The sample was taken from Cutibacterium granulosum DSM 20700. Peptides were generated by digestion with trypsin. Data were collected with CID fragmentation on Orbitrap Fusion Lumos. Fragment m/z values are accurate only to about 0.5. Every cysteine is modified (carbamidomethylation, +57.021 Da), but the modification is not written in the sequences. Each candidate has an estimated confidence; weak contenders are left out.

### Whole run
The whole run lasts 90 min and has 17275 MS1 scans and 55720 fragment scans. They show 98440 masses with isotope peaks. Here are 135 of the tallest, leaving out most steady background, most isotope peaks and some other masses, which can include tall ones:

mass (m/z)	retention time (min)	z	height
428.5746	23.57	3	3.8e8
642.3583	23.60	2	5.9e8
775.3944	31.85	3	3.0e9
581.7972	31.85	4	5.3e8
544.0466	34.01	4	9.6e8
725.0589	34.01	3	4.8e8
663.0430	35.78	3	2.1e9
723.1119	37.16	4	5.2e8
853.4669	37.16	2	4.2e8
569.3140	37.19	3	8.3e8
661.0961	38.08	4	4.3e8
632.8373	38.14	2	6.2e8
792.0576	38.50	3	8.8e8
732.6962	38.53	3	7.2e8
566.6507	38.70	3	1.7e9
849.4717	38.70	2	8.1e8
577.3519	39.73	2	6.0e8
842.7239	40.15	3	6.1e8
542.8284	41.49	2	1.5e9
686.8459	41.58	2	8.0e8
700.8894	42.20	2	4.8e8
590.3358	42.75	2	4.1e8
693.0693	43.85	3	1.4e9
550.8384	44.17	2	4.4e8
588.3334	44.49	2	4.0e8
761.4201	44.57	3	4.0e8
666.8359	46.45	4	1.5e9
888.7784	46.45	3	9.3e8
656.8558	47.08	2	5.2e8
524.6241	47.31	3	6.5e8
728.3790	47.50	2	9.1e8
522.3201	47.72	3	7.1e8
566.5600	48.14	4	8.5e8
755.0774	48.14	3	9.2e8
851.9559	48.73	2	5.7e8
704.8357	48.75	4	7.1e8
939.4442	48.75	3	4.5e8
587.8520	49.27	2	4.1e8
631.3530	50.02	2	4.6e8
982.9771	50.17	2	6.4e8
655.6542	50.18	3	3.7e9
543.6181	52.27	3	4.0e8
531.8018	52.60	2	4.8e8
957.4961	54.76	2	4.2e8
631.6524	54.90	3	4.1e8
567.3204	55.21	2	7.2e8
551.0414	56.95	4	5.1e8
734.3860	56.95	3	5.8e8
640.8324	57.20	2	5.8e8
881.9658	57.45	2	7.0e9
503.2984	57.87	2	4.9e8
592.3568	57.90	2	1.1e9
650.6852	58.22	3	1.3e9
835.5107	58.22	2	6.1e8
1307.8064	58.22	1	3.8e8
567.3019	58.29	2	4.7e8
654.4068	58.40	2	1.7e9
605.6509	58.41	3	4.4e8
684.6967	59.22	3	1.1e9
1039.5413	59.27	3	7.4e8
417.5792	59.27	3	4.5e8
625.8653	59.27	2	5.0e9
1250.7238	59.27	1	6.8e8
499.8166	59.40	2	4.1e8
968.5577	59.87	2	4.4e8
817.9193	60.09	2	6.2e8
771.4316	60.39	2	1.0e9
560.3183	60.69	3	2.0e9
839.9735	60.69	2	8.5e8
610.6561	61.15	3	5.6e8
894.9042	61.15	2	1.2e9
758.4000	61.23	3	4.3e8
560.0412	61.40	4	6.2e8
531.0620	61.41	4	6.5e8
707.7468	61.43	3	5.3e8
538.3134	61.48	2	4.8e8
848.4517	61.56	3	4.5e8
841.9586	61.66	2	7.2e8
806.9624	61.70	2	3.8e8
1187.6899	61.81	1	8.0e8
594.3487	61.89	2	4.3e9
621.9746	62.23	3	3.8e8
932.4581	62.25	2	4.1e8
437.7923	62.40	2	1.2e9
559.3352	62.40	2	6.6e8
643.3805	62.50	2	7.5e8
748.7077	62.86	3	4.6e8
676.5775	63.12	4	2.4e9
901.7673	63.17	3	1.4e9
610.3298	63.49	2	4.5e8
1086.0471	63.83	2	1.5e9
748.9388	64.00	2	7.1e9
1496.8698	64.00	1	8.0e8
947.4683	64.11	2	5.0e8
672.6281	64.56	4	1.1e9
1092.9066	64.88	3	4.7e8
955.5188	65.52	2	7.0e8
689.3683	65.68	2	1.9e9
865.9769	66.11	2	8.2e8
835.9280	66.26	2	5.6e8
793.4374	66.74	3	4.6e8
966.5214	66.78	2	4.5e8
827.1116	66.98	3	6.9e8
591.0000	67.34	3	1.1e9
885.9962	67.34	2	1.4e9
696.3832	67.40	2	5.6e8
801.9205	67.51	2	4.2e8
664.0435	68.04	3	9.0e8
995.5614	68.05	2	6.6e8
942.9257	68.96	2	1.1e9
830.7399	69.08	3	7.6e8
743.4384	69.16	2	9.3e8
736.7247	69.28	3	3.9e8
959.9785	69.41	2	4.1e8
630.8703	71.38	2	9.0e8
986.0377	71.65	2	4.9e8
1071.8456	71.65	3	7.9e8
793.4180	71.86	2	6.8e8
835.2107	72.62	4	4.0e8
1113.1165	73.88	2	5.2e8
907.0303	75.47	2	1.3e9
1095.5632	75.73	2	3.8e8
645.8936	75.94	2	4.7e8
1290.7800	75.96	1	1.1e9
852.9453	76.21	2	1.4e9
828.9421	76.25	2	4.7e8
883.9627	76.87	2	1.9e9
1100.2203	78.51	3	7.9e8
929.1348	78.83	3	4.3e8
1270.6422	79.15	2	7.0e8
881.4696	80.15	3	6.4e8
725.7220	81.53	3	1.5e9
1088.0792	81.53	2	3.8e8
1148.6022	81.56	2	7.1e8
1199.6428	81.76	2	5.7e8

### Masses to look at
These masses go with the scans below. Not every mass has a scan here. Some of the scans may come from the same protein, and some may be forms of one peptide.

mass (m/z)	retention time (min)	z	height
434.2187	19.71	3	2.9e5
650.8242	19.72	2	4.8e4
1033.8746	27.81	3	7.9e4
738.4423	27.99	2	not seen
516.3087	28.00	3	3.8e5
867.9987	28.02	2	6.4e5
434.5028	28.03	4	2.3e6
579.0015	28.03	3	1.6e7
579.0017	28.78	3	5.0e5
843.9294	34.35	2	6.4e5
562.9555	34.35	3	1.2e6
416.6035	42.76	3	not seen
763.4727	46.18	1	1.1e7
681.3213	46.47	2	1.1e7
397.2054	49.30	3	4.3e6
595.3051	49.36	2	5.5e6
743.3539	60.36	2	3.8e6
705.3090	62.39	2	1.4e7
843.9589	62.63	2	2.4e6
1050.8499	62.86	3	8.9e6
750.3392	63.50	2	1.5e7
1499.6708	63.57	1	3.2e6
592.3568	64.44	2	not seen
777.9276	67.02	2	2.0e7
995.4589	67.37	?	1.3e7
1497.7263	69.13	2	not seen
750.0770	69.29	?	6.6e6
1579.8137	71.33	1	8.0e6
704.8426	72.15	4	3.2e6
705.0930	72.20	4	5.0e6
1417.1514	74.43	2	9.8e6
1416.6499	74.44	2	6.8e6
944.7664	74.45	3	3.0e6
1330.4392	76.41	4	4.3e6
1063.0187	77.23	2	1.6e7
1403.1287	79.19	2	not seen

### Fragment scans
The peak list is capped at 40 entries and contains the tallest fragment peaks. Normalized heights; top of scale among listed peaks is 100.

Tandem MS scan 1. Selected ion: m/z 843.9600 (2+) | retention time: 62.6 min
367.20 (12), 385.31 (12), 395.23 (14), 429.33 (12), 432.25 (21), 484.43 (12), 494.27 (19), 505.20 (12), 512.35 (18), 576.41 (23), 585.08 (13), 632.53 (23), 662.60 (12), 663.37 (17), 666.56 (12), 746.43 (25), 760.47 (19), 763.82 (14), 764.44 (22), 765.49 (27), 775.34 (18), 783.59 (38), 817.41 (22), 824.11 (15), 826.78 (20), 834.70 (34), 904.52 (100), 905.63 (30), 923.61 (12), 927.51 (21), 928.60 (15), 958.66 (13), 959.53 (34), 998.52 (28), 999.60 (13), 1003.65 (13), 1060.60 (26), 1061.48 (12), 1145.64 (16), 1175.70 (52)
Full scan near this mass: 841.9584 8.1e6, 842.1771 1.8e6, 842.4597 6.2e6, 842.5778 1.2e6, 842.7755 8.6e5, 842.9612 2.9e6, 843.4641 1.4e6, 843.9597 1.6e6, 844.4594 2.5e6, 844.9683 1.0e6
Matches:
  ELGLVDGVSANSLGLSR (near certain, 99%)
Protein: Peptidase, M16 (Pitrilysin) family protein (H641_03602, U1FDF8)
Assignments:
385.31	a4+
395.23	b4-H2O+
432.25	y4+
484.43	a5+
494.27	b5-H2O+
512.35	b5+
632.53	y6+
746.43	y7+
765.49	b8-H2O+
783.59	b8+
817.41	y8+
834.70	p-H2O++
904.52	y9+
905.63	y9+ iso1
923.61	b10-H2O+
1003.65	y10+
1060.60	y11+
1061.48	y11+ iso1
1175.70	y12+

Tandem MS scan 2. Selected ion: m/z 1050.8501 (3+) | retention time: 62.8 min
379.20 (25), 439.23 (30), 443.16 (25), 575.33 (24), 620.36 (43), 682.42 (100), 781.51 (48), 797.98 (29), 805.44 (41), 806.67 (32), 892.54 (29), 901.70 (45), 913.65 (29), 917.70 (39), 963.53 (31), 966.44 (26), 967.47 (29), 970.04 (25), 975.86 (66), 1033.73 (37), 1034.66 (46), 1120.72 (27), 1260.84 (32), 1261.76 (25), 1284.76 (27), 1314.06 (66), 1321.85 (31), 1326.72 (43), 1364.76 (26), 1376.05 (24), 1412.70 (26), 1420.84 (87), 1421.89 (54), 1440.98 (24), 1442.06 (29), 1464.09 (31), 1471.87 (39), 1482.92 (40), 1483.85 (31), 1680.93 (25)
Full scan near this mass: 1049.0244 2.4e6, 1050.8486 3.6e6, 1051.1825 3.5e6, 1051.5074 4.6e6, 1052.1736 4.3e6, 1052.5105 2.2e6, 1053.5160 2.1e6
Matches:
  RSEDGQTIACLTNFSPNPQTQYSIGLPR (toss-up, 60%)
Protein: 1,4-alpha-glucan branching enzyme GlgB (glgB, A0A9X5LV47), if the peptide is right
Assignments:
805.44	y7+
1034.66	y9+
1680.93	b15+

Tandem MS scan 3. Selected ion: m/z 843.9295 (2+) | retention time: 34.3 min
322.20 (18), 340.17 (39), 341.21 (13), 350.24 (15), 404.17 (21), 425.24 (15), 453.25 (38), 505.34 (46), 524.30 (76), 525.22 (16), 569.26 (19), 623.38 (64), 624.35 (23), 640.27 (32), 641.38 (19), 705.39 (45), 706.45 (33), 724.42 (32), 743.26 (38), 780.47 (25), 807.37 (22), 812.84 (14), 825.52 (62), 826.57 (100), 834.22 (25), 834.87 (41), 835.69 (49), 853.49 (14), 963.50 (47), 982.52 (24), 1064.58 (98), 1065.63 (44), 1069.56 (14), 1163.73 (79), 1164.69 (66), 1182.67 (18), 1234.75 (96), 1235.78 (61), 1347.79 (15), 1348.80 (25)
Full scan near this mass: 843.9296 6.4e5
Matches:
  MAHLAVTEESLTTQR (near certain, 99%)
Protein: Peptidase, M16 (Pitrilysin) family protein (H641_03602, U1FDF8)
Assignments:
322.20	b3-H2O+
340.17	b3+
404.17	y3+
425.24	a4+
453.25	b4+
505.34	y4+
524.30	b5+
525.22	b5+ iso1
623.38	b6+
624.35	b6+ iso1
705.39	y6+
724.42	b7+
743.26	y13++
834.87	p-H2O++
853.49	b8+
963.50	y8+
982.52	b9+
1064.58	y9+
1065.63	y9+ iso1
1069.56	b10+
1163.73	y10+
1164.69	y10+ iso1
1182.67	b11+
1234.75	y11+
1235.78	y11+ iso1
1347.79	y12+

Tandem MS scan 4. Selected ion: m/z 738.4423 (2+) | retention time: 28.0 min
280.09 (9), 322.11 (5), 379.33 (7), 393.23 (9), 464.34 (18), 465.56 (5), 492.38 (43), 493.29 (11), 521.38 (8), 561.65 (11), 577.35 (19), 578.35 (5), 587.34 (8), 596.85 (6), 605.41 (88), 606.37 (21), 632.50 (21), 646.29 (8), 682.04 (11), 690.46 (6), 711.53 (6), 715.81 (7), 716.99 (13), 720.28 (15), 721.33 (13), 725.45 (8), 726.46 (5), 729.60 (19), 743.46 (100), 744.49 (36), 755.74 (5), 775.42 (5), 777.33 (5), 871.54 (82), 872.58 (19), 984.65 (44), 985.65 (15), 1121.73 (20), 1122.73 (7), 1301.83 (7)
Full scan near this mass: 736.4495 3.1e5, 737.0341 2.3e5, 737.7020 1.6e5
Matches:
  IVAAHLKPGVSVER (near certain, 99%)
Protein: Peptidase, M16 (Pitrilysin) family protein (H641_03602, U1FDF8)
Assignments:
464.34	a5+
492.38	b5+
493.29	b5+ iso1
561.65	y10++
577.35	a6+
587.34	b6-H2O+
596.85	y11++
605.41	b6+
606.37	b6+ iso1
632.50	y12++
646.29	y6+
682.04	y13++
725.45	y7-H2O+
729.60	p-H2O++
743.46	y7+
744.49	y7+ iso1
871.54	y8+
872.58	y8+ iso1
984.65	y9+
985.65	y9+ iso1
1121.73	y10+
1122.73	y10+ iso1
1301.83	b13+

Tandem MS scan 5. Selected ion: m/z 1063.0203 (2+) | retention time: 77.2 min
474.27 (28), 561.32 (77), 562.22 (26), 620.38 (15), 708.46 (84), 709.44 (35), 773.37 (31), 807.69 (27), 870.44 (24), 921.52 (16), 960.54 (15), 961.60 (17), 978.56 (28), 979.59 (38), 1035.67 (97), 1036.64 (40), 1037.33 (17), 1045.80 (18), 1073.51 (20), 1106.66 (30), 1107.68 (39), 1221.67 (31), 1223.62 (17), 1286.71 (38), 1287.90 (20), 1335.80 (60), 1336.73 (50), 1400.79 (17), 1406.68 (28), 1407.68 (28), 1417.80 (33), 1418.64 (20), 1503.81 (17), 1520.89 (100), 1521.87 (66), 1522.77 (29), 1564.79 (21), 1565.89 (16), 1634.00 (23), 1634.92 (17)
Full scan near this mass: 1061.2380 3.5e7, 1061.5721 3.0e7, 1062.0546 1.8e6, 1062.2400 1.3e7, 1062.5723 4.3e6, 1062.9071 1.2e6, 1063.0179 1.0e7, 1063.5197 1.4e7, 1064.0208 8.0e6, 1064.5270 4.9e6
Matches:
  GFTWINANDAGGNVFSWLR (near certain, 99%)
Protein: 1,4-alpha-glucan branching enzyme GlgB (glgB, A0A9X5LV47)
Assignments:
474.27	y3+ or b4-H2O+
561.32	y4+
562.22	y4+ iso1
708.46	y5+
709.44	y5+ iso1
773.37	b7-NH3+
807.69	y6+
921.52	y7+
960.54	y8-H2O+
978.56	y8+
1035.67	y9+
1036.64	y9+ iso1
1073.51	b10-NH3+
1106.66	y10+
1221.67	y11+
1335.80	y12+
1336.73	y12+ iso1
1400.79	b14-NH3+
1406.68	y13+
1407.68	y13+ iso1
1417.80	b14+
1418.64	b14+ iso1
1503.81	y14-NH3+
1520.89	y14+
1521.87	y14+ iso1
1564.79	b15+
1565.89	b15+ iso1
1634.00	y15+
1634.92	y15+ iso1

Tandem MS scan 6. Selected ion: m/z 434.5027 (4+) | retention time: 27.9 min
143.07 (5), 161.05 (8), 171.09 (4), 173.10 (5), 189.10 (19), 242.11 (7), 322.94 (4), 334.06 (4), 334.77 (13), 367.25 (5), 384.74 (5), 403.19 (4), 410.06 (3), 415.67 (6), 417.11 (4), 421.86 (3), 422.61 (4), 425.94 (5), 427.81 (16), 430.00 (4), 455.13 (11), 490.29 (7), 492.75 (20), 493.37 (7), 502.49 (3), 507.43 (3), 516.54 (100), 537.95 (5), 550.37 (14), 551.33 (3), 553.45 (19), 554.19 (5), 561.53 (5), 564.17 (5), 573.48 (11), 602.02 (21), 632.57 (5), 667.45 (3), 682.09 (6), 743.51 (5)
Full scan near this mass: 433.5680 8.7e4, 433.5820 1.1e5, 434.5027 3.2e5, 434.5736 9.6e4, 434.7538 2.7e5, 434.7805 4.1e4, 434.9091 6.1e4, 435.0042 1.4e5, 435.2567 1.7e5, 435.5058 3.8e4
Against scan 4, this peptide measures about 259.11 Da heavier. Shared peaks include scan 4's y7+, y10++, y12++ and y13++.
Matches:
  STAIVAAHLKPGVSVER (near certain, 99%)
Protein: Peptidase, M16 (Pitrilysin) family protein (H641_03602, U1FDF8)
Assignments:
161.05	a2+
171.09	b2-H2O+
189.10	b2+
242.11	b3-H2O+
403.19	y3+
455.13	y13+++
490.29	y4+
492.75	y9++ or y14+++
516.54	y15+++
550.37	y16+++
561.53	y10++
632.57	y12++
682.09	y13++
743.51	y7+

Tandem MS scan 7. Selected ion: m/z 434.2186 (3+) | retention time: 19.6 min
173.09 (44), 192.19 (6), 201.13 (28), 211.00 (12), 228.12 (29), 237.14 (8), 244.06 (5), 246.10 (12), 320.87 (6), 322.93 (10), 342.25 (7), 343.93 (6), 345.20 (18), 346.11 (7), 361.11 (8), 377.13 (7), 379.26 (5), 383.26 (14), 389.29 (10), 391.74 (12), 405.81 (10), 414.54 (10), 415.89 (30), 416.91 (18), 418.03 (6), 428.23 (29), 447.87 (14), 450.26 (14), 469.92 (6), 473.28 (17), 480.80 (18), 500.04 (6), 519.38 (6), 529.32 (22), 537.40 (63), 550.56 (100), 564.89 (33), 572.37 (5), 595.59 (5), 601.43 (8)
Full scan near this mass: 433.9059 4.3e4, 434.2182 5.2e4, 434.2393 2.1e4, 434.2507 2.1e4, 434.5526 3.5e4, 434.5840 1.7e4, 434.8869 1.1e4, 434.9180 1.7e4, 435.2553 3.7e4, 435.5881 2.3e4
Matches:
  GDAYGHGAVQVAR (near certain, 99%)
Protein: Alanine racemase (L860_06960, A0A9X5LUE8)
Assignments:
173.09	b2+
228.12	y2-H2O+
237.14	y4++
244.06	b3+
246.10	y2+
345.20	y3+
405.81	b9-H2O++
428.23	p-H2O+++
447.87	y9++
473.28	y4+
529.32	y10++
564.89	y11++
572.37	y5+

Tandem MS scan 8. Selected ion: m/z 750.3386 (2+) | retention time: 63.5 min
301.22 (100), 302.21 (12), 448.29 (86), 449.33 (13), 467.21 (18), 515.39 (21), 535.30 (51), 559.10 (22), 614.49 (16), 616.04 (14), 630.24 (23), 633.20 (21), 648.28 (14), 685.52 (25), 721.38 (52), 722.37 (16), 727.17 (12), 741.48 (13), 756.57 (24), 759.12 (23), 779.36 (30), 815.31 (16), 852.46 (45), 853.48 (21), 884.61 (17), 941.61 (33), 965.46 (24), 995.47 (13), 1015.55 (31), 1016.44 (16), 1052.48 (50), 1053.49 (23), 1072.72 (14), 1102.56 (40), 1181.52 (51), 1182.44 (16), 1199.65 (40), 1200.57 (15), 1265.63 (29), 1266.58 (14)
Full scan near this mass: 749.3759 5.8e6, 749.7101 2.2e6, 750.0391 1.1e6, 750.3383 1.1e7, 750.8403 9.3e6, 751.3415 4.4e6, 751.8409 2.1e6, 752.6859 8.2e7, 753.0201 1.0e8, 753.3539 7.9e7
Matches:
  AYYSYMWSFPGK (near certain, 99%)
Protein: 1,4-alpha-glucan branching enzyme GlgB (glgB, A0A9X5LV47)
Assignments:
301.22	y3+
448.29	y4+
449.33	y4+ iso1
467.21	b4-H2O+
535.30	y5+
630.24	b5-H2O+
648.28	b5+
721.38	y6+
722.37	y6+ iso1
741.48	p-H2O++
779.36	b6+
852.46	y7+
853.48	y7+ iso1
965.46	b7+
1015.55	y8+
1016.44	y8+ iso1
1052.48	b8+
1053.49	b8+ iso1
1102.56	y9+
1181.52	b9-H2O+
1182.44	b9-H2O+ iso1
1199.65	b9+
1200.57	b9+ iso1
1265.63	y10+
1266.58	y10+ iso1

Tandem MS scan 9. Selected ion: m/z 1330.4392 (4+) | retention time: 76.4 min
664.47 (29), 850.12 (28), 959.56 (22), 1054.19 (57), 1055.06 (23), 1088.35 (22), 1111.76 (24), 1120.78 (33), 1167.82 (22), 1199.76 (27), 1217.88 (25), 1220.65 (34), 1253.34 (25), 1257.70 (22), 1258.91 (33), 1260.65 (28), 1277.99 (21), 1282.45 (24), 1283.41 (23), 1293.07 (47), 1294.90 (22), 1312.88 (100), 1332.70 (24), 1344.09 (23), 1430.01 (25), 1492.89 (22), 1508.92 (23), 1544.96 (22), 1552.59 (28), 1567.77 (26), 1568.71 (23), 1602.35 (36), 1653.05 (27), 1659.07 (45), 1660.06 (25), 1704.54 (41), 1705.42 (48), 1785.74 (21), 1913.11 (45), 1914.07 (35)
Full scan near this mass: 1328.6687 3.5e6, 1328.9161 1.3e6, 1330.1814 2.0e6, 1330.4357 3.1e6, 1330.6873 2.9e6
Matches: unassigned

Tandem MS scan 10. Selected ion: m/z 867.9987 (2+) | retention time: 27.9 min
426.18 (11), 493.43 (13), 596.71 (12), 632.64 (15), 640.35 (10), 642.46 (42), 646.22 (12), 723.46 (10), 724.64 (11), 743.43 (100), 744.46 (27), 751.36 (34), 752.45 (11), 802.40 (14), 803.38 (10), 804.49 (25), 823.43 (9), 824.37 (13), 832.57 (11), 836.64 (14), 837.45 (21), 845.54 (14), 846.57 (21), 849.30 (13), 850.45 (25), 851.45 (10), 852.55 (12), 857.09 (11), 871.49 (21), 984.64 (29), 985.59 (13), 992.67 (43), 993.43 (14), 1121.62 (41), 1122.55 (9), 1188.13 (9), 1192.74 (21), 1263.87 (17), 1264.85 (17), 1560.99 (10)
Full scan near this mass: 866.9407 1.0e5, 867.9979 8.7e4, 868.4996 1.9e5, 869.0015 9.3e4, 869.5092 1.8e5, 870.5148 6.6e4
Compared with scan 4, the neutral mass is about 259.11 Da heavier. Recurring here: scan 4's y7+, y8+, y9+, y10+ and y12++. Moved by the same mass: scan 4's b5+ to 751.36 (b8+ here), b13+ to 1560.99 (b16+ here).
Matches:
  STAIVAAHLKPGVSVER (near certain, 99%)
Protein: Peptidase, M16 (Pitrilysin) family protein (H641_03602, U1FDF8)
Assignments:
632.64	y12++
723.46	a8+
743.43	y7+
744.46	y7+ iso1
751.36	b8+
752.45	b8+ iso1
846.57	b9-H2O+
871.49	y8+
984.64	y9+
985.59	y9+ iso1
992.67	b10+
1121.62	y10+
1122.55	y10+ iso1
1192.74	y11+
1263.87	y12+
1560.99	b16+

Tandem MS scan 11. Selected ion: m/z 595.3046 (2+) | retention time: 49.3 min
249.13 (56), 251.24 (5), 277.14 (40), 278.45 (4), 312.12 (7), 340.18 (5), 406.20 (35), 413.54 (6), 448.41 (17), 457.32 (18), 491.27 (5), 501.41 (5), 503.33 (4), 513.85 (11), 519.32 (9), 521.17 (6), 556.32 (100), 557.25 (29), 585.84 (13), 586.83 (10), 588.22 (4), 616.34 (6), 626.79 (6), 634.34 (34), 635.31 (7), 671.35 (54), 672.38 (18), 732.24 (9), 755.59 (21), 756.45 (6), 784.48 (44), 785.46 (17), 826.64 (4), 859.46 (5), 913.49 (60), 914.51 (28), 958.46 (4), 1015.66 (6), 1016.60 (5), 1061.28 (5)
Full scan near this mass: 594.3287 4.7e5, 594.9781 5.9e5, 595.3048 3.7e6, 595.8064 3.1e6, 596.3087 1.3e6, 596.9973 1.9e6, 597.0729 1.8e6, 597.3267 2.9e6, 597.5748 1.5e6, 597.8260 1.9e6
Matches:
  YLELDPFHR (near certain, 99%)
Protein: 1,4-alpha-glucan branching enzyme GlgB (glgB, A0A9X5LV47)
Assignments:
249.13	a2+
277.14	b2+
312.12	y2+
406.20	b3+
448.41	y7-H2O++
457.32	y7++
491.27	a4+
501.41	b4-H2O+
513.85	y8++
519.32	b4+
556.32	y4+
557.25	y4+ iso1
616.34	b5-H2O+
634.34	b5+
635.31	b5+ iso1
671.35	y5+
672.38	y5+ iso1
784.48	y6+
785.46	y6+ iso1
913.49	y7+
914.51	y7+ iso1
1015.66	b8+
1016.60	b8+ iso1

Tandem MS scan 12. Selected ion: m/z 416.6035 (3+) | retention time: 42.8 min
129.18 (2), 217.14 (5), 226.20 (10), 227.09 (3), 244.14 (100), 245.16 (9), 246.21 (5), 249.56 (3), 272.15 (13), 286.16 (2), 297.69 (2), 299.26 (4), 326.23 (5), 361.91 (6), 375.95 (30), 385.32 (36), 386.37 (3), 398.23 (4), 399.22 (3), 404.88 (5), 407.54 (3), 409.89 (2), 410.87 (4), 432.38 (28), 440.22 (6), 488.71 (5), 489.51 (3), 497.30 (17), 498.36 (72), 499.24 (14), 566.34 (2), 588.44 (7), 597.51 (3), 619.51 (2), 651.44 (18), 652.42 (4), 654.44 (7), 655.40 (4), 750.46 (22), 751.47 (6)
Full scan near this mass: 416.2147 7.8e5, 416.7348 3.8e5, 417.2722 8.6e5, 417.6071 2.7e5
Matches:
  RLAVGPGVLIPR (near certain, 99%)
Protein: Release factor glutamine methyltransferase (prmC, U1FEC2)
Assignments:
129.18	a1+
272.15	y2+
299.26	y5++
326.23	b7++
375.95	b8++
385.32	y3+
386.37	y3+ iso1
404.88	y8++
432.38	b9++
440.22	b4+
497.30	b5+
498.36	y4+
499.24	y4+ iso1
597.51	y5+
651.44	b7+
652.42	b7+ iso1
654.44	y6+
750.46	b8+

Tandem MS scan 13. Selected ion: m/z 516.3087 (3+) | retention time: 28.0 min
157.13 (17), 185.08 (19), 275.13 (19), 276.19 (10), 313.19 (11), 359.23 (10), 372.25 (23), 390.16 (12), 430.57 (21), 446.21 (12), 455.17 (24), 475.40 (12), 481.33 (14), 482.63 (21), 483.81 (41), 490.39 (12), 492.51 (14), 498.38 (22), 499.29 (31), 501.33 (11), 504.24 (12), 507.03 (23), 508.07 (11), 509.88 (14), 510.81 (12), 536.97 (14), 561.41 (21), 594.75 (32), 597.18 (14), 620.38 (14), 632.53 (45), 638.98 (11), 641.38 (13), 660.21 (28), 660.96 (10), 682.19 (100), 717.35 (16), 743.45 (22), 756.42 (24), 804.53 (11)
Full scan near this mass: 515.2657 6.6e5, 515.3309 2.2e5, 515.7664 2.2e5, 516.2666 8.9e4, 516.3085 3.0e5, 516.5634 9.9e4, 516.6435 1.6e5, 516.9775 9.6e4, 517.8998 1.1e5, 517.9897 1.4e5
Relative to scan 4, the neutral mass is about 71.03 Da heavier. Recurring here: scan 4's y7+, y10++, y11++, y12++ and y13++.
Matches:
  AIVAAHLKPGVSVER (near certain, 99%)
Protein: Peptidase, M16 (Pitrilysin) family protein (H641_03602, U1FDF8)
Assignments:
157.13	a2+ or y1-H2O+
185.08	b2+
372.25	y7++
455.17	y13+++
483.81	y9-H2O++
490.39	y4+
561.41	y10++
597.18	y11++
632.53	y12++
682.19	y13++
743.45	y7+
804.53	b8+

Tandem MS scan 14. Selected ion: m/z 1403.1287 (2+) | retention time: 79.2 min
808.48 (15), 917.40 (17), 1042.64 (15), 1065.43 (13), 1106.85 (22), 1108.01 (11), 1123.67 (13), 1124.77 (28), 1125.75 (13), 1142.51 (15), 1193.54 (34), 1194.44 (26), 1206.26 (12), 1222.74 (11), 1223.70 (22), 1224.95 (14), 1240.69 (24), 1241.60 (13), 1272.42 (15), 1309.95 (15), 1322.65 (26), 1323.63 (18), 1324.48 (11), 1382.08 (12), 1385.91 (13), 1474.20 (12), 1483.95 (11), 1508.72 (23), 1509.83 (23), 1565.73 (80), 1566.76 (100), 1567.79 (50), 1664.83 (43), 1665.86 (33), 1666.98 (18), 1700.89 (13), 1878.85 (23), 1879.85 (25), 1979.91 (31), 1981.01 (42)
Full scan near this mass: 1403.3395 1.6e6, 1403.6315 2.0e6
Matches: no confident match

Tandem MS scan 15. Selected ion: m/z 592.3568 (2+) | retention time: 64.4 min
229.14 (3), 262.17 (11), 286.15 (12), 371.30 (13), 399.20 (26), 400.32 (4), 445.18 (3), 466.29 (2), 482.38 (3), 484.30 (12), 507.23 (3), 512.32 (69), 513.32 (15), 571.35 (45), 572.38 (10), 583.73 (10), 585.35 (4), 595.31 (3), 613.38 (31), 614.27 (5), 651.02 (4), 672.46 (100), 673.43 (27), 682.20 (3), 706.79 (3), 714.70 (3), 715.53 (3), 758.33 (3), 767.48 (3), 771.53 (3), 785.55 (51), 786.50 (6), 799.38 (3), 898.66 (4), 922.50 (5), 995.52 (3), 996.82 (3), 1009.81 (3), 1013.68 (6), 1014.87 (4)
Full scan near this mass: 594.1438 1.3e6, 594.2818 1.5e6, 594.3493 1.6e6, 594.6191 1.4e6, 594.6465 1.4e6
Matches:
  GLDLITPLVSR (near certain, 99%)
Protein: Release factor glutamine methyltransferase (prmC, U1FEC2)
Assignments:
262.17	y2+
286.15	b3+
371.30	a4+
399.20	b4+
400.32	b4+ iso1
484.30	a5+
507.23	y9++
512.32	b5+
513.32	b5+ iso1
571.35	y5+
572.38	y5+ iso1
585.35	a6+
595.31	b6-H2O+
613.38	b6+
614.27	b6+ iso1
672.46	y6+
673.43	y6+ iso1
767.48	y7-H2O+
785.55	y7+
786.50	y7+ iso1
898.66	y8+
922.50	b9+
995.52	y9-H2O+
1013.68	y9+
1014.87	y9+ iso1

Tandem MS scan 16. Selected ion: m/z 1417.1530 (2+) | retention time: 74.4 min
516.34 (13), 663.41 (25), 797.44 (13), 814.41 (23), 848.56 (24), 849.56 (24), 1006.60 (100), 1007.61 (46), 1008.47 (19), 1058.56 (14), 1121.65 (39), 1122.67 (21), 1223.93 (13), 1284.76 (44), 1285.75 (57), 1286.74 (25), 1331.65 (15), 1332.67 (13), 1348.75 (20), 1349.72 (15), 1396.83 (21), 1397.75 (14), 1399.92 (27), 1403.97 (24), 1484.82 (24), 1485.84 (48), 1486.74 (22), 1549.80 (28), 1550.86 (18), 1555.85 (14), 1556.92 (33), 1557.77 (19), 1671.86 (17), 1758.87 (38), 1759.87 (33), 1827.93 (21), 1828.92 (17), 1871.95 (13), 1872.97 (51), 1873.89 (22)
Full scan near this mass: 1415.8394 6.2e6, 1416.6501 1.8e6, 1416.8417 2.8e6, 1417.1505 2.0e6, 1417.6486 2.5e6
Matches:
  TGVWQEIFN[+0.9840]SDAAEYDGTGQFGNLGR (likely, 65%)
  TGVWQEIFNSDAAEYDGTGQFGNLGR picked at isotope +1 (long shot, 20%)
Either deamidation, or the instrument picked a heavier isotope.
Protein: 1,4-alpha-glucan branching enzyme GlgB (glgB, A0A9X5LV47)
Assignments, taking the likeliest candidate:
516.34	y5+
663.41	y6+
797.44	b7-NH3+
814.41	b7+
848.56	y8+
1006.60	y10+
1007.61	y10+ iso1
1058.56	b9-H2O+
1121.65	y11+
1122.67	y11+ iso1
1284.76	y12+
1331.65	b12-H2O+
1349.72	b12+
1484.82	y14+
1549.80	b14+
1550.86	b14+ iso1
1555.85	y15+
1827.93	b16+
1828.92	b16+ iso1
1872.97	y18+
1873.89	y18+ iso1

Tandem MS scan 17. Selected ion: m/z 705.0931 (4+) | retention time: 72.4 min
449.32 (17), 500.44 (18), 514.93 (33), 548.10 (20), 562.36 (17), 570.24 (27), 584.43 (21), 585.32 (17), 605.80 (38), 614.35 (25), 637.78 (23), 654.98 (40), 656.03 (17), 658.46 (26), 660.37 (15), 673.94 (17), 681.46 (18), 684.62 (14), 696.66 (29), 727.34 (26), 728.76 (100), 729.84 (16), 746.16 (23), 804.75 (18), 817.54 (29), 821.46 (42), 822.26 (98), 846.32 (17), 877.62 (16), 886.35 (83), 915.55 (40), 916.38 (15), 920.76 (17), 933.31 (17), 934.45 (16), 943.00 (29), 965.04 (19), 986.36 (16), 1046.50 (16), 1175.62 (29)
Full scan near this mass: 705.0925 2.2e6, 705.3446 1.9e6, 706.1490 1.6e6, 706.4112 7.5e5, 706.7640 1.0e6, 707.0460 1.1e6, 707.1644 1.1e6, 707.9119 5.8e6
Matches:
  HEFDESTSLEWFVADLWGHGGLKR picked at isotope +1 (very likely, 90%)
Protein: 1,4-alpha-glucan branching enzyme GlgB (glgB, A0A9X5LV47)
Assignments:
548.10	y14+++
605.80	y11++
654.98	y12++
681.46	b11++
727.34	b6-H2O+
728.76	y13++
804.75	b13++
821.46	y14++
846.32	b7+
886.35	y15++
933.31	b8+
986.36	y17++
1046.50	b9+
1175.62	b10+

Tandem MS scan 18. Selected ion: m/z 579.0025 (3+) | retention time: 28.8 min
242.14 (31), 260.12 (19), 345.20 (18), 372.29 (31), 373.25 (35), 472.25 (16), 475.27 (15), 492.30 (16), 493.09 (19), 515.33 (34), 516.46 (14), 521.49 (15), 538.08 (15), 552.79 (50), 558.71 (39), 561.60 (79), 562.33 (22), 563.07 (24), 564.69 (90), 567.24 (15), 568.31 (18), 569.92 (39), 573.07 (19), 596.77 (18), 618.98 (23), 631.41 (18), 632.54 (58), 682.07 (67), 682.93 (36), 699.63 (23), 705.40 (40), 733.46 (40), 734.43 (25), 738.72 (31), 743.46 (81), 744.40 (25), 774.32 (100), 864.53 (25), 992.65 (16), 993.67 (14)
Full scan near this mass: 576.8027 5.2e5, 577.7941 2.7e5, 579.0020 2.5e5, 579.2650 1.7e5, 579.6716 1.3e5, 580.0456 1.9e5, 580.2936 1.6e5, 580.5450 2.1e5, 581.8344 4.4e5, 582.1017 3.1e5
The same neutral mass as scan 10, in a different charge state. The peaks in common include scan 10's b10+, y7+ and y12++.
Matches:
  STAIVAAHLKPGVSVER (near certain, 99%)
Protein: Peptidase, M16 (Pitrilysin) family protein (H641_03602, U1FDF8)
Assignments:
242.14	b3-H2O+
260.12	b3+
345.20	a4+
372.29	y7++
373.25	b4+
472.25	b5+ or y4-H2O+
493.09	y9++
561.60	y10++
573.07	p-H2O+++
596.77	y11++
632.54	y12++
682.07	y13++
738.72	y14++
743.46	y7+
744.40	y7+ iso1
774.32	y15++
864.53	b9+
992.65	b10+

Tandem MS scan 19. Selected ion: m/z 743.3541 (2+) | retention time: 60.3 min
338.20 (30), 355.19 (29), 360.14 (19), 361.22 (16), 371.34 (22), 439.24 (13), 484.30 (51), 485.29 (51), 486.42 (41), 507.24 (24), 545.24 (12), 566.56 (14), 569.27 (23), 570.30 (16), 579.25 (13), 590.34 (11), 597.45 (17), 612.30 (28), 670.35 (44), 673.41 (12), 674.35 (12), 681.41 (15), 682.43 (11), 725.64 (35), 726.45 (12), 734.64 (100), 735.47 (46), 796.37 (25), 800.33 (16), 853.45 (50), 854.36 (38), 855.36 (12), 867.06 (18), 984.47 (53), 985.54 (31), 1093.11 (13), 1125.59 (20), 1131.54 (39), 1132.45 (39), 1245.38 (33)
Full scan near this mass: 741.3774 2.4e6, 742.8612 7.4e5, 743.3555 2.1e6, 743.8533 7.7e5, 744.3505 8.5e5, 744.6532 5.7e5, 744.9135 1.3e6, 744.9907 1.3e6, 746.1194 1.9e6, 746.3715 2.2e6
Matches:
  QLIFMGCEFGQR (near certain, 99%)
Protein: 1,4-alpha-glucan branching enzyme GlgB (glgB, A0A9X5LV47)
Assignments:
338.20	b3-NH3+
355.19	b3+
360.14	y3+
484.30	b4-H2O+
507.24	y4+
566.56	y9++
673.41	b6-NH3+
734.64	p-H2O++
796.37	y6+
853.45	y7+
984.47	y8+
985.54	y8+ iso1
1131.54	y9+

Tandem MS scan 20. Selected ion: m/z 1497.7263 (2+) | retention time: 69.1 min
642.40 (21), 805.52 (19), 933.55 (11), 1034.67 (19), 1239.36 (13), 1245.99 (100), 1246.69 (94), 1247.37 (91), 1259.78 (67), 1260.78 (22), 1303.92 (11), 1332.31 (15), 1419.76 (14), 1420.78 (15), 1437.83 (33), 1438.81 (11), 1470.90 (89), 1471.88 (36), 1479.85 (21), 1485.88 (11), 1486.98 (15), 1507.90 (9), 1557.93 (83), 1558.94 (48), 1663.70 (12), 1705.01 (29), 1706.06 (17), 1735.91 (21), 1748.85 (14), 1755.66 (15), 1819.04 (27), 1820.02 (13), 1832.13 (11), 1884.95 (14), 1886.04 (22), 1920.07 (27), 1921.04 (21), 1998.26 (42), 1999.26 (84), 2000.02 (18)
Matches:
  SEDGQTIACLTNFSPNPQTQYSIGLPR (near certain, 99%)
Protein: 1,4-alpha-glucan branching enzyme GlgB (glgB, A0A9X5LV47)
Assignments:
642.40	y6+
805.52	y7+
933.55	y8+
1034.67	y9+
1259.78	y11+
1260.78	y11+ iso1
1303.92	y23++
1332.31	y24++
1419.76	b13-H2O+
1420.78	b13-NH3+
1437.83	b13+
1438.81	b13+ iso1
1470.90	y13+
1471.88	y13+ iso1
1557.93	y14+
1558.94	y14+ iso1
1705.01	y15+
1706.06	y15+ iso1
1735.91	b16+
1819.04	y16+
1820.02	y16+ iso1
1920.07	y17+
1921.04	y17+ iso1

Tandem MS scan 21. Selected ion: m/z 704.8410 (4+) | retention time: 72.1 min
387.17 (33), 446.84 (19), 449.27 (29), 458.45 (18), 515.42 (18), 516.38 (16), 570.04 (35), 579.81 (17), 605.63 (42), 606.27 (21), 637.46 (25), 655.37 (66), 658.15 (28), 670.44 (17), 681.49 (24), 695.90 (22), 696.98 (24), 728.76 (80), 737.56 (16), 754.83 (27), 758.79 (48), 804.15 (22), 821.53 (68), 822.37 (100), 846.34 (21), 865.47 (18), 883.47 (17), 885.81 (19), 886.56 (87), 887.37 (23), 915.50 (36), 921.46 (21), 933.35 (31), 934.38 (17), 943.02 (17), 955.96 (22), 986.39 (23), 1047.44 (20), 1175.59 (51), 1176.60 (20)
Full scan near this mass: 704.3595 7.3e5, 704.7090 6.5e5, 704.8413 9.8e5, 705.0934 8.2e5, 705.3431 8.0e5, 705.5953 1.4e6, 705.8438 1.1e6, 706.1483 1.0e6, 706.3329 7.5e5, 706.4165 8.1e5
Matches:
  HEFDESTSLEWFVADLWGHGGLKR (very likely, 90%)
Protein: 1,4-alpha-glucan branching enzyme GlgB (glgB, A0A9X5LV47)
Assignments:
570.04	y10++
605.63	y11++
658.15	b5+
681.49	b11++
728.76	y13++
754.83	b12++
821.53	y14++
846.34	b7+
885.81	y15++
933.35	b8+
934.38	b8+ iso1
986.39	y17++
1047.44	b17++
1175.59	b10+
1176.60	b10+ iso1

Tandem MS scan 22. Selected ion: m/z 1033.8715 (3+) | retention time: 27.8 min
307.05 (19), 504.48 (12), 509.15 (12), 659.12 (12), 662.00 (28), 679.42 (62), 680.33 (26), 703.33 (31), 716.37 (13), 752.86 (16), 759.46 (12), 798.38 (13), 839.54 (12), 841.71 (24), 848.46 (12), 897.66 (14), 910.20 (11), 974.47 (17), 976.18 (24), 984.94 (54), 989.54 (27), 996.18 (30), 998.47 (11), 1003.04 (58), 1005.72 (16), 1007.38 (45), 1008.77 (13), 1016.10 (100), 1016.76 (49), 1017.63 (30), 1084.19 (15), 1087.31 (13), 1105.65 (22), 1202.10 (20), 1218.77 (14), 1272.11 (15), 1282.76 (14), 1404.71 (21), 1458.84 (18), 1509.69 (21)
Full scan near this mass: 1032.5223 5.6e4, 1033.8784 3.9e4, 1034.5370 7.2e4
Matches: no peptide assigned

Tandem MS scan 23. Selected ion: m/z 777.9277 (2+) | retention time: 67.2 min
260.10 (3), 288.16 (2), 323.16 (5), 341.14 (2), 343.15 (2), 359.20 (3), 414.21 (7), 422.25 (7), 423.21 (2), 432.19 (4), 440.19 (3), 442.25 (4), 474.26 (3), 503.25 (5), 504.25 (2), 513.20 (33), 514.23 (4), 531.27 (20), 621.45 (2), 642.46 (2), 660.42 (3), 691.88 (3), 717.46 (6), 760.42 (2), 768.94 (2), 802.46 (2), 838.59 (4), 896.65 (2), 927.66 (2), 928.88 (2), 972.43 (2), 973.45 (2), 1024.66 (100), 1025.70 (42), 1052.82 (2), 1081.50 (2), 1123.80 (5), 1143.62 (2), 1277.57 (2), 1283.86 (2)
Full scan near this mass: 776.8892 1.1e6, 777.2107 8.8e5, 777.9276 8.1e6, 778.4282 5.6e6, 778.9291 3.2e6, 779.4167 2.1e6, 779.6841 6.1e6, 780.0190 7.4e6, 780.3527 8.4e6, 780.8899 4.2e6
Matches:
  ATVCVPPLGSVWLR (near certain, 99%)
Protein: 1,4-alpha-glucan branching enzyme GlgB (glgB, A0A9X5LV47)
Assignments:
288.16	y2+
414.21	b4-H2O+
432.19	b4+
474.26	y3+
503.25	a5+
513.20	b5-H2O+ or y9++
531.27	b5+
660.42	y5+
691.88	y12++
717.46	y6+
768.94	p-H2O++
838.59	b8+
1024.66	y9+
1025.70	y9+ iso1
1123.80	y10+
1283.86	y11+

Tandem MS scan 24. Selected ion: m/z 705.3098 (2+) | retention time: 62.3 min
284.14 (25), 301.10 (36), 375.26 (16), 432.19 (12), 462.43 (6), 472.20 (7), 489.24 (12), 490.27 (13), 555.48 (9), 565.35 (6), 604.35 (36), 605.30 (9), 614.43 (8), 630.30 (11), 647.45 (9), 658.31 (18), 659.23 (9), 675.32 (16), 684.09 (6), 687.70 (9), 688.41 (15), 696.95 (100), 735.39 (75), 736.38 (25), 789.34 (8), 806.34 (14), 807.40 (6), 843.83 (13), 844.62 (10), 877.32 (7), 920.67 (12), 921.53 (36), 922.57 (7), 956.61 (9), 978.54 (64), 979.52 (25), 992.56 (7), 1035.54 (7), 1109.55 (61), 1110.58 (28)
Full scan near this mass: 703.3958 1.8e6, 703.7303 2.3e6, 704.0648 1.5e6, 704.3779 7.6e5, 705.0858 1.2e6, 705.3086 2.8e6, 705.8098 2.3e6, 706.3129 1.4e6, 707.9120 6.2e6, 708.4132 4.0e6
Matches:
  WNMGWMNDSLR (near certain, 99%)
Protein: 1,4-alpha-glucan branching enzyme GlgB (glgB, A0A9X5LV47)
Assignments:
284.14	b2-NH3+
301.10	b2+
375.26	y3+
432.19	b3+
472.20	b4-NH3+
489.24	b4+
490.27	y4+
555.48	y9++
604.35	y5+
605.30	y5+ iso1
658.31	b5-NH3+
659.23	b5-NH3+ iso1
675.32	b5+
735.39	y6+
736.38	y6+ iso1
789.34	b6-NH3+
806.34	b6+
807.40	b6+ iso1
921.53	y7+
922.57	y7+ iso1
978.54	y8+
979.52	y8+ iso1
1035.54	b8+
1109.55	y9+
1110.58	y9+ iso1

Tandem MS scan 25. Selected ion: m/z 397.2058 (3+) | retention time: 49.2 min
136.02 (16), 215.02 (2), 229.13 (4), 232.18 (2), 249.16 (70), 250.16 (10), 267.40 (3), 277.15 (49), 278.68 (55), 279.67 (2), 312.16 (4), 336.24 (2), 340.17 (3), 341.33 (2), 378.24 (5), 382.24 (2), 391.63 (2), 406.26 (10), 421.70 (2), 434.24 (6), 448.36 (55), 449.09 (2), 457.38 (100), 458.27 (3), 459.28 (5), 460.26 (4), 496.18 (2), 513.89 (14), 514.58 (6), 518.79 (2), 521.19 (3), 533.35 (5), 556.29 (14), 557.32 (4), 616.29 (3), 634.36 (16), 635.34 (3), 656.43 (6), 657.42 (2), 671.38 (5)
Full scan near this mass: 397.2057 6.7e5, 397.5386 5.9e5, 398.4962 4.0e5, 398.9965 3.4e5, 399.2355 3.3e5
The same neutral mass as scan 11, in a different charge state and at about the same time. The peaks in common include that scan's b2+, b3+, b5+, y2+, y4+, y5+, y7++ and y8++.
Matches:
  YLELDPFHR (near certain, 99%)
Protein: 1,4-alpha-glucan branching enzyme GlgB (glgB, A0A9X5LV47)
Assignments:
136.02	immonium Y
249.16	a2+
277.15	b2+
278.68	y4++
312.16	y2+
336.24	y5++
378.24	a3+
406.26	b3+
448.36	y7-H2O++
457.38	y7++
459.28	y3+
513.89	y8++
556.29	y4+
557.32	y4+ iso1
616.29	b5-H2O+
634.36	b5+
635.34	b5+ iso1
671.38	y5+

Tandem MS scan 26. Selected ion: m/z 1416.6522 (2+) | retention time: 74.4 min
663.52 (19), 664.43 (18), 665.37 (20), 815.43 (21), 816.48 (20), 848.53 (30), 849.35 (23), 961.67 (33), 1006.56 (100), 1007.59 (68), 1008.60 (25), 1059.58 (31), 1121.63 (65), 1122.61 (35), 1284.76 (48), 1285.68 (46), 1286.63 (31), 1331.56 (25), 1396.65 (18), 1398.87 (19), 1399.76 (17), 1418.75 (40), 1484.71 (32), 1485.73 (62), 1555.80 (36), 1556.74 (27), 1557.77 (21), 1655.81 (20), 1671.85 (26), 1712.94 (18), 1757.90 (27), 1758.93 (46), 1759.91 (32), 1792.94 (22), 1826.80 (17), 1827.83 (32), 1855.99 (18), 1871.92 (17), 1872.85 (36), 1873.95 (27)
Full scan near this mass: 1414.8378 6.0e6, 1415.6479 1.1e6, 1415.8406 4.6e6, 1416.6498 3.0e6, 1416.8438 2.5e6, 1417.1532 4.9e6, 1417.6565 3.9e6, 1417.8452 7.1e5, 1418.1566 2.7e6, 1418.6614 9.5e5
Matches:
  TGVWQEIFNSDAAEYDGTGQFGNLGR (very likely, 90%)
Protein: 1,4-alpha-glucan branching enzyme GlgB (glgB, A0A9X5LV47)
Assignments:
663.52	y6+
848.53	y8+
961.67	b8+
1006.56	y10+
1007.59	y10+ iso1
1121.63	y11+
1122.61	y11+ iso1
1284.76	y12+
1285.68	y12+ iso1
1331.56	b12-NH3+
1396.65	y13-NH3+
1484.71	y14+
1555.80	y15+
1556.74	y15+ iso1
1757.90	y17+
1826.80	b16+
1855.99	a17+
1871.92	y18+

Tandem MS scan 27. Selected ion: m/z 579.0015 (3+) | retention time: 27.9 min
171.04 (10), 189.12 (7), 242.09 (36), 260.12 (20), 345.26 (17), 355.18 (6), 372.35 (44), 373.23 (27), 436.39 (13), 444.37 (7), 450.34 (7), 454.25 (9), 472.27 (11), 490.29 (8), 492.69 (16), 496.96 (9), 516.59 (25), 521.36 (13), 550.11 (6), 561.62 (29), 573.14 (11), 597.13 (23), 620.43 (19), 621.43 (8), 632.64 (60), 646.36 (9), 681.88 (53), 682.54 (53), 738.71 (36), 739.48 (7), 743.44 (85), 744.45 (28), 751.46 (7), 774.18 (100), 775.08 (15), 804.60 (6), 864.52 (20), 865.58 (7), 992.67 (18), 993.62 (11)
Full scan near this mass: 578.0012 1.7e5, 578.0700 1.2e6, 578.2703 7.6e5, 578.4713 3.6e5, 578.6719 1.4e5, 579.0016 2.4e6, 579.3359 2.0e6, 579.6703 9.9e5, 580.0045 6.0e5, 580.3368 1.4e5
Same neutral mass as scan 10, in a different charge state and at about the same time. Recurring here: scan 10's b8+, b10+, y7+ and y12++.
Matches:
  STAIVAAHLKPGVSVER (near certain, 99%)
Protein: Peptidase, M16 (Pitrilysin) family protein (H641_03602, U1FDF8)
Assignments:
171.04	b2-H2O+
189.12	b2+
242.09	b3-H2O+
260.12	b3+
345.26	a4+
355.18	b4-H2O+
372.35	y7++
436.39	y8++
444.37	a5+
454.25	b5-H2O+
472.27	b5+
490.29	y4+
492.69	y9++ or y14+++
496.96	b10++
516.59	y15+++
521.36	b16+++
550.11	y16+++
561.62	y10++
573.14	p-H2O+++
597.13	y11++
632.64	y12++
646.36	y6+
681.88	y13++
738.71	y14++
743.44	y7+
744.45	y7+ iso1
751.46	b8+
774.18	y15++
864.52	b9+
865.58	b9+ iso1
992.67	b10+
993.62	b10+ iso1

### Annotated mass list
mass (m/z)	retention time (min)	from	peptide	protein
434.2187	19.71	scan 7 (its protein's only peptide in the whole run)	GDAYGHGAVQVAR	Alanine racemase (A0A9X5LUE8) (rests on one peptide)
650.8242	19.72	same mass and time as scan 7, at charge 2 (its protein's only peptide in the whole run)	GDAYGHGAVQVAR	Alanine racemase (A0A9X5LUE8) (rests on one peptide)
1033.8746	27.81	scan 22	unknown	-
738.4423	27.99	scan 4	IVAAHLKPGVSVER	Peptidase, M16 (Pitrilysin) family protein (U1FDF8)
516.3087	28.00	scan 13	AIVAAHLKPGVSVER	Peptidase, M16 (Pitrilysin) family protein (U1FDF8)
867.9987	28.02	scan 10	STAIVAAHLKPGVSVER	Peptidase, M16 (Pitrilysin) family protein (U1FDF8)
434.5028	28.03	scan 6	STAIVAAHLKPGVSVER	Peptidase, M16 (Pitrilysin) family protein (U1FDF8)
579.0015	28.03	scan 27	STAIVAAHLKPGVSVER	Peptidase, M16 (Pitrilysin) family protein (U1FDF8)
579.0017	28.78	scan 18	STAIVAAHLKPGVSVER	Peptidase, M16 (Pitrilysin) family protein (U1FDF8)
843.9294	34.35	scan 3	MAHLAVTEESLTTQR	Peptidase, M16 (Pitrilysin) family protein (U1FDF8)
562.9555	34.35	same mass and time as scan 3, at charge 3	MAHLAVTEESLTTQR	Peptidase, M16 (Pitrilysin) family protein (U1FDF8)
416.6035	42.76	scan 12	RLAVGPGVLIPR	prmC
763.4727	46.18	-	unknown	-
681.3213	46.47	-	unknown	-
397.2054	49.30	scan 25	YLELDPFHR	glgB
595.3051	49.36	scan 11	YLELDPFHR	glgB
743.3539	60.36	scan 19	QLIFMGCEFGQR	glgB
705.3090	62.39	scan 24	WNMGWMNDSLR	glgB
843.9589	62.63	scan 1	ELGLVDGVSANSLGLSR	Peptidase, M16 (Pitrilysin) family protein (U1FDF8)
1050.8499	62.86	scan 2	RSEDGQTIACLTNFSPNPQTQYSIGLPR (uncertain)	glgB, if the peptide is right
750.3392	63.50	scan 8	AYYSYMWSFPGK	glgB
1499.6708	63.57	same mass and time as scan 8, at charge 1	AYYSYMWSFPGK	glgB
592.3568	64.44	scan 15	GLDLITPLVSR	prmC
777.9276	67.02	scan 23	ATVCVPPLGSVWLR	glgB
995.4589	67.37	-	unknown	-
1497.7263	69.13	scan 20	SEDGQTIACLTNFSPNPQTQYSIGLPR	glgB
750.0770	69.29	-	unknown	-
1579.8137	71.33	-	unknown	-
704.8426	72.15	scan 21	HEFDESTSLEWFVADLWGHGGLKR	glgB
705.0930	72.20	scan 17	HEFDESTSLEWFVADLWGHGGLKR picked at isotope +1	glgB
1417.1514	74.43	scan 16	TGVWQEIFN[+0.9840]SDAAEYDGTGQFGNLGR (uncertain)	glgB
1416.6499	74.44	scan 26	TGVWQEIFNSDAAEYDGTGQFGNLGR	glgB
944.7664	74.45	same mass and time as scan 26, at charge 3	TGVWQEIFNSDAAEYDGTGQFGNLGR	glgB
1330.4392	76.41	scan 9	unknown	-
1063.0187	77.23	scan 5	GFTWINANDAGGNVFSWLR	glgB
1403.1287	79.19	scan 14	unknown	-

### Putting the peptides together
- Scans 1, 3, 4, 6, 10, 13, 18 and 27: 5 peptides of Peptidase, M16 (Pitrilysin) family protein (H641_03602, U1FDF8). These scans cover residues 116-130, 318-334 and 337-353 of its 465 residues.
- Scans 5, 8, 11, 16, 17, 19, 20, 21, 23, 24, 25 and 26: 9 peptides of 1,4-alpha-glucan branching enzyme GlgB (glgB, A0A9X5LV47). These scans cover residues 385-404, 456-503, 527-545, 547-599 and 615-628 of its 637 residues. Scan 2 may belong here too.
- Scans 12 and 15: 2 peptides of Release factor glutamine methyltransferase (prmC, U1FEC2). These scans cover residues 84-95 and 219-229 of its 290 residues.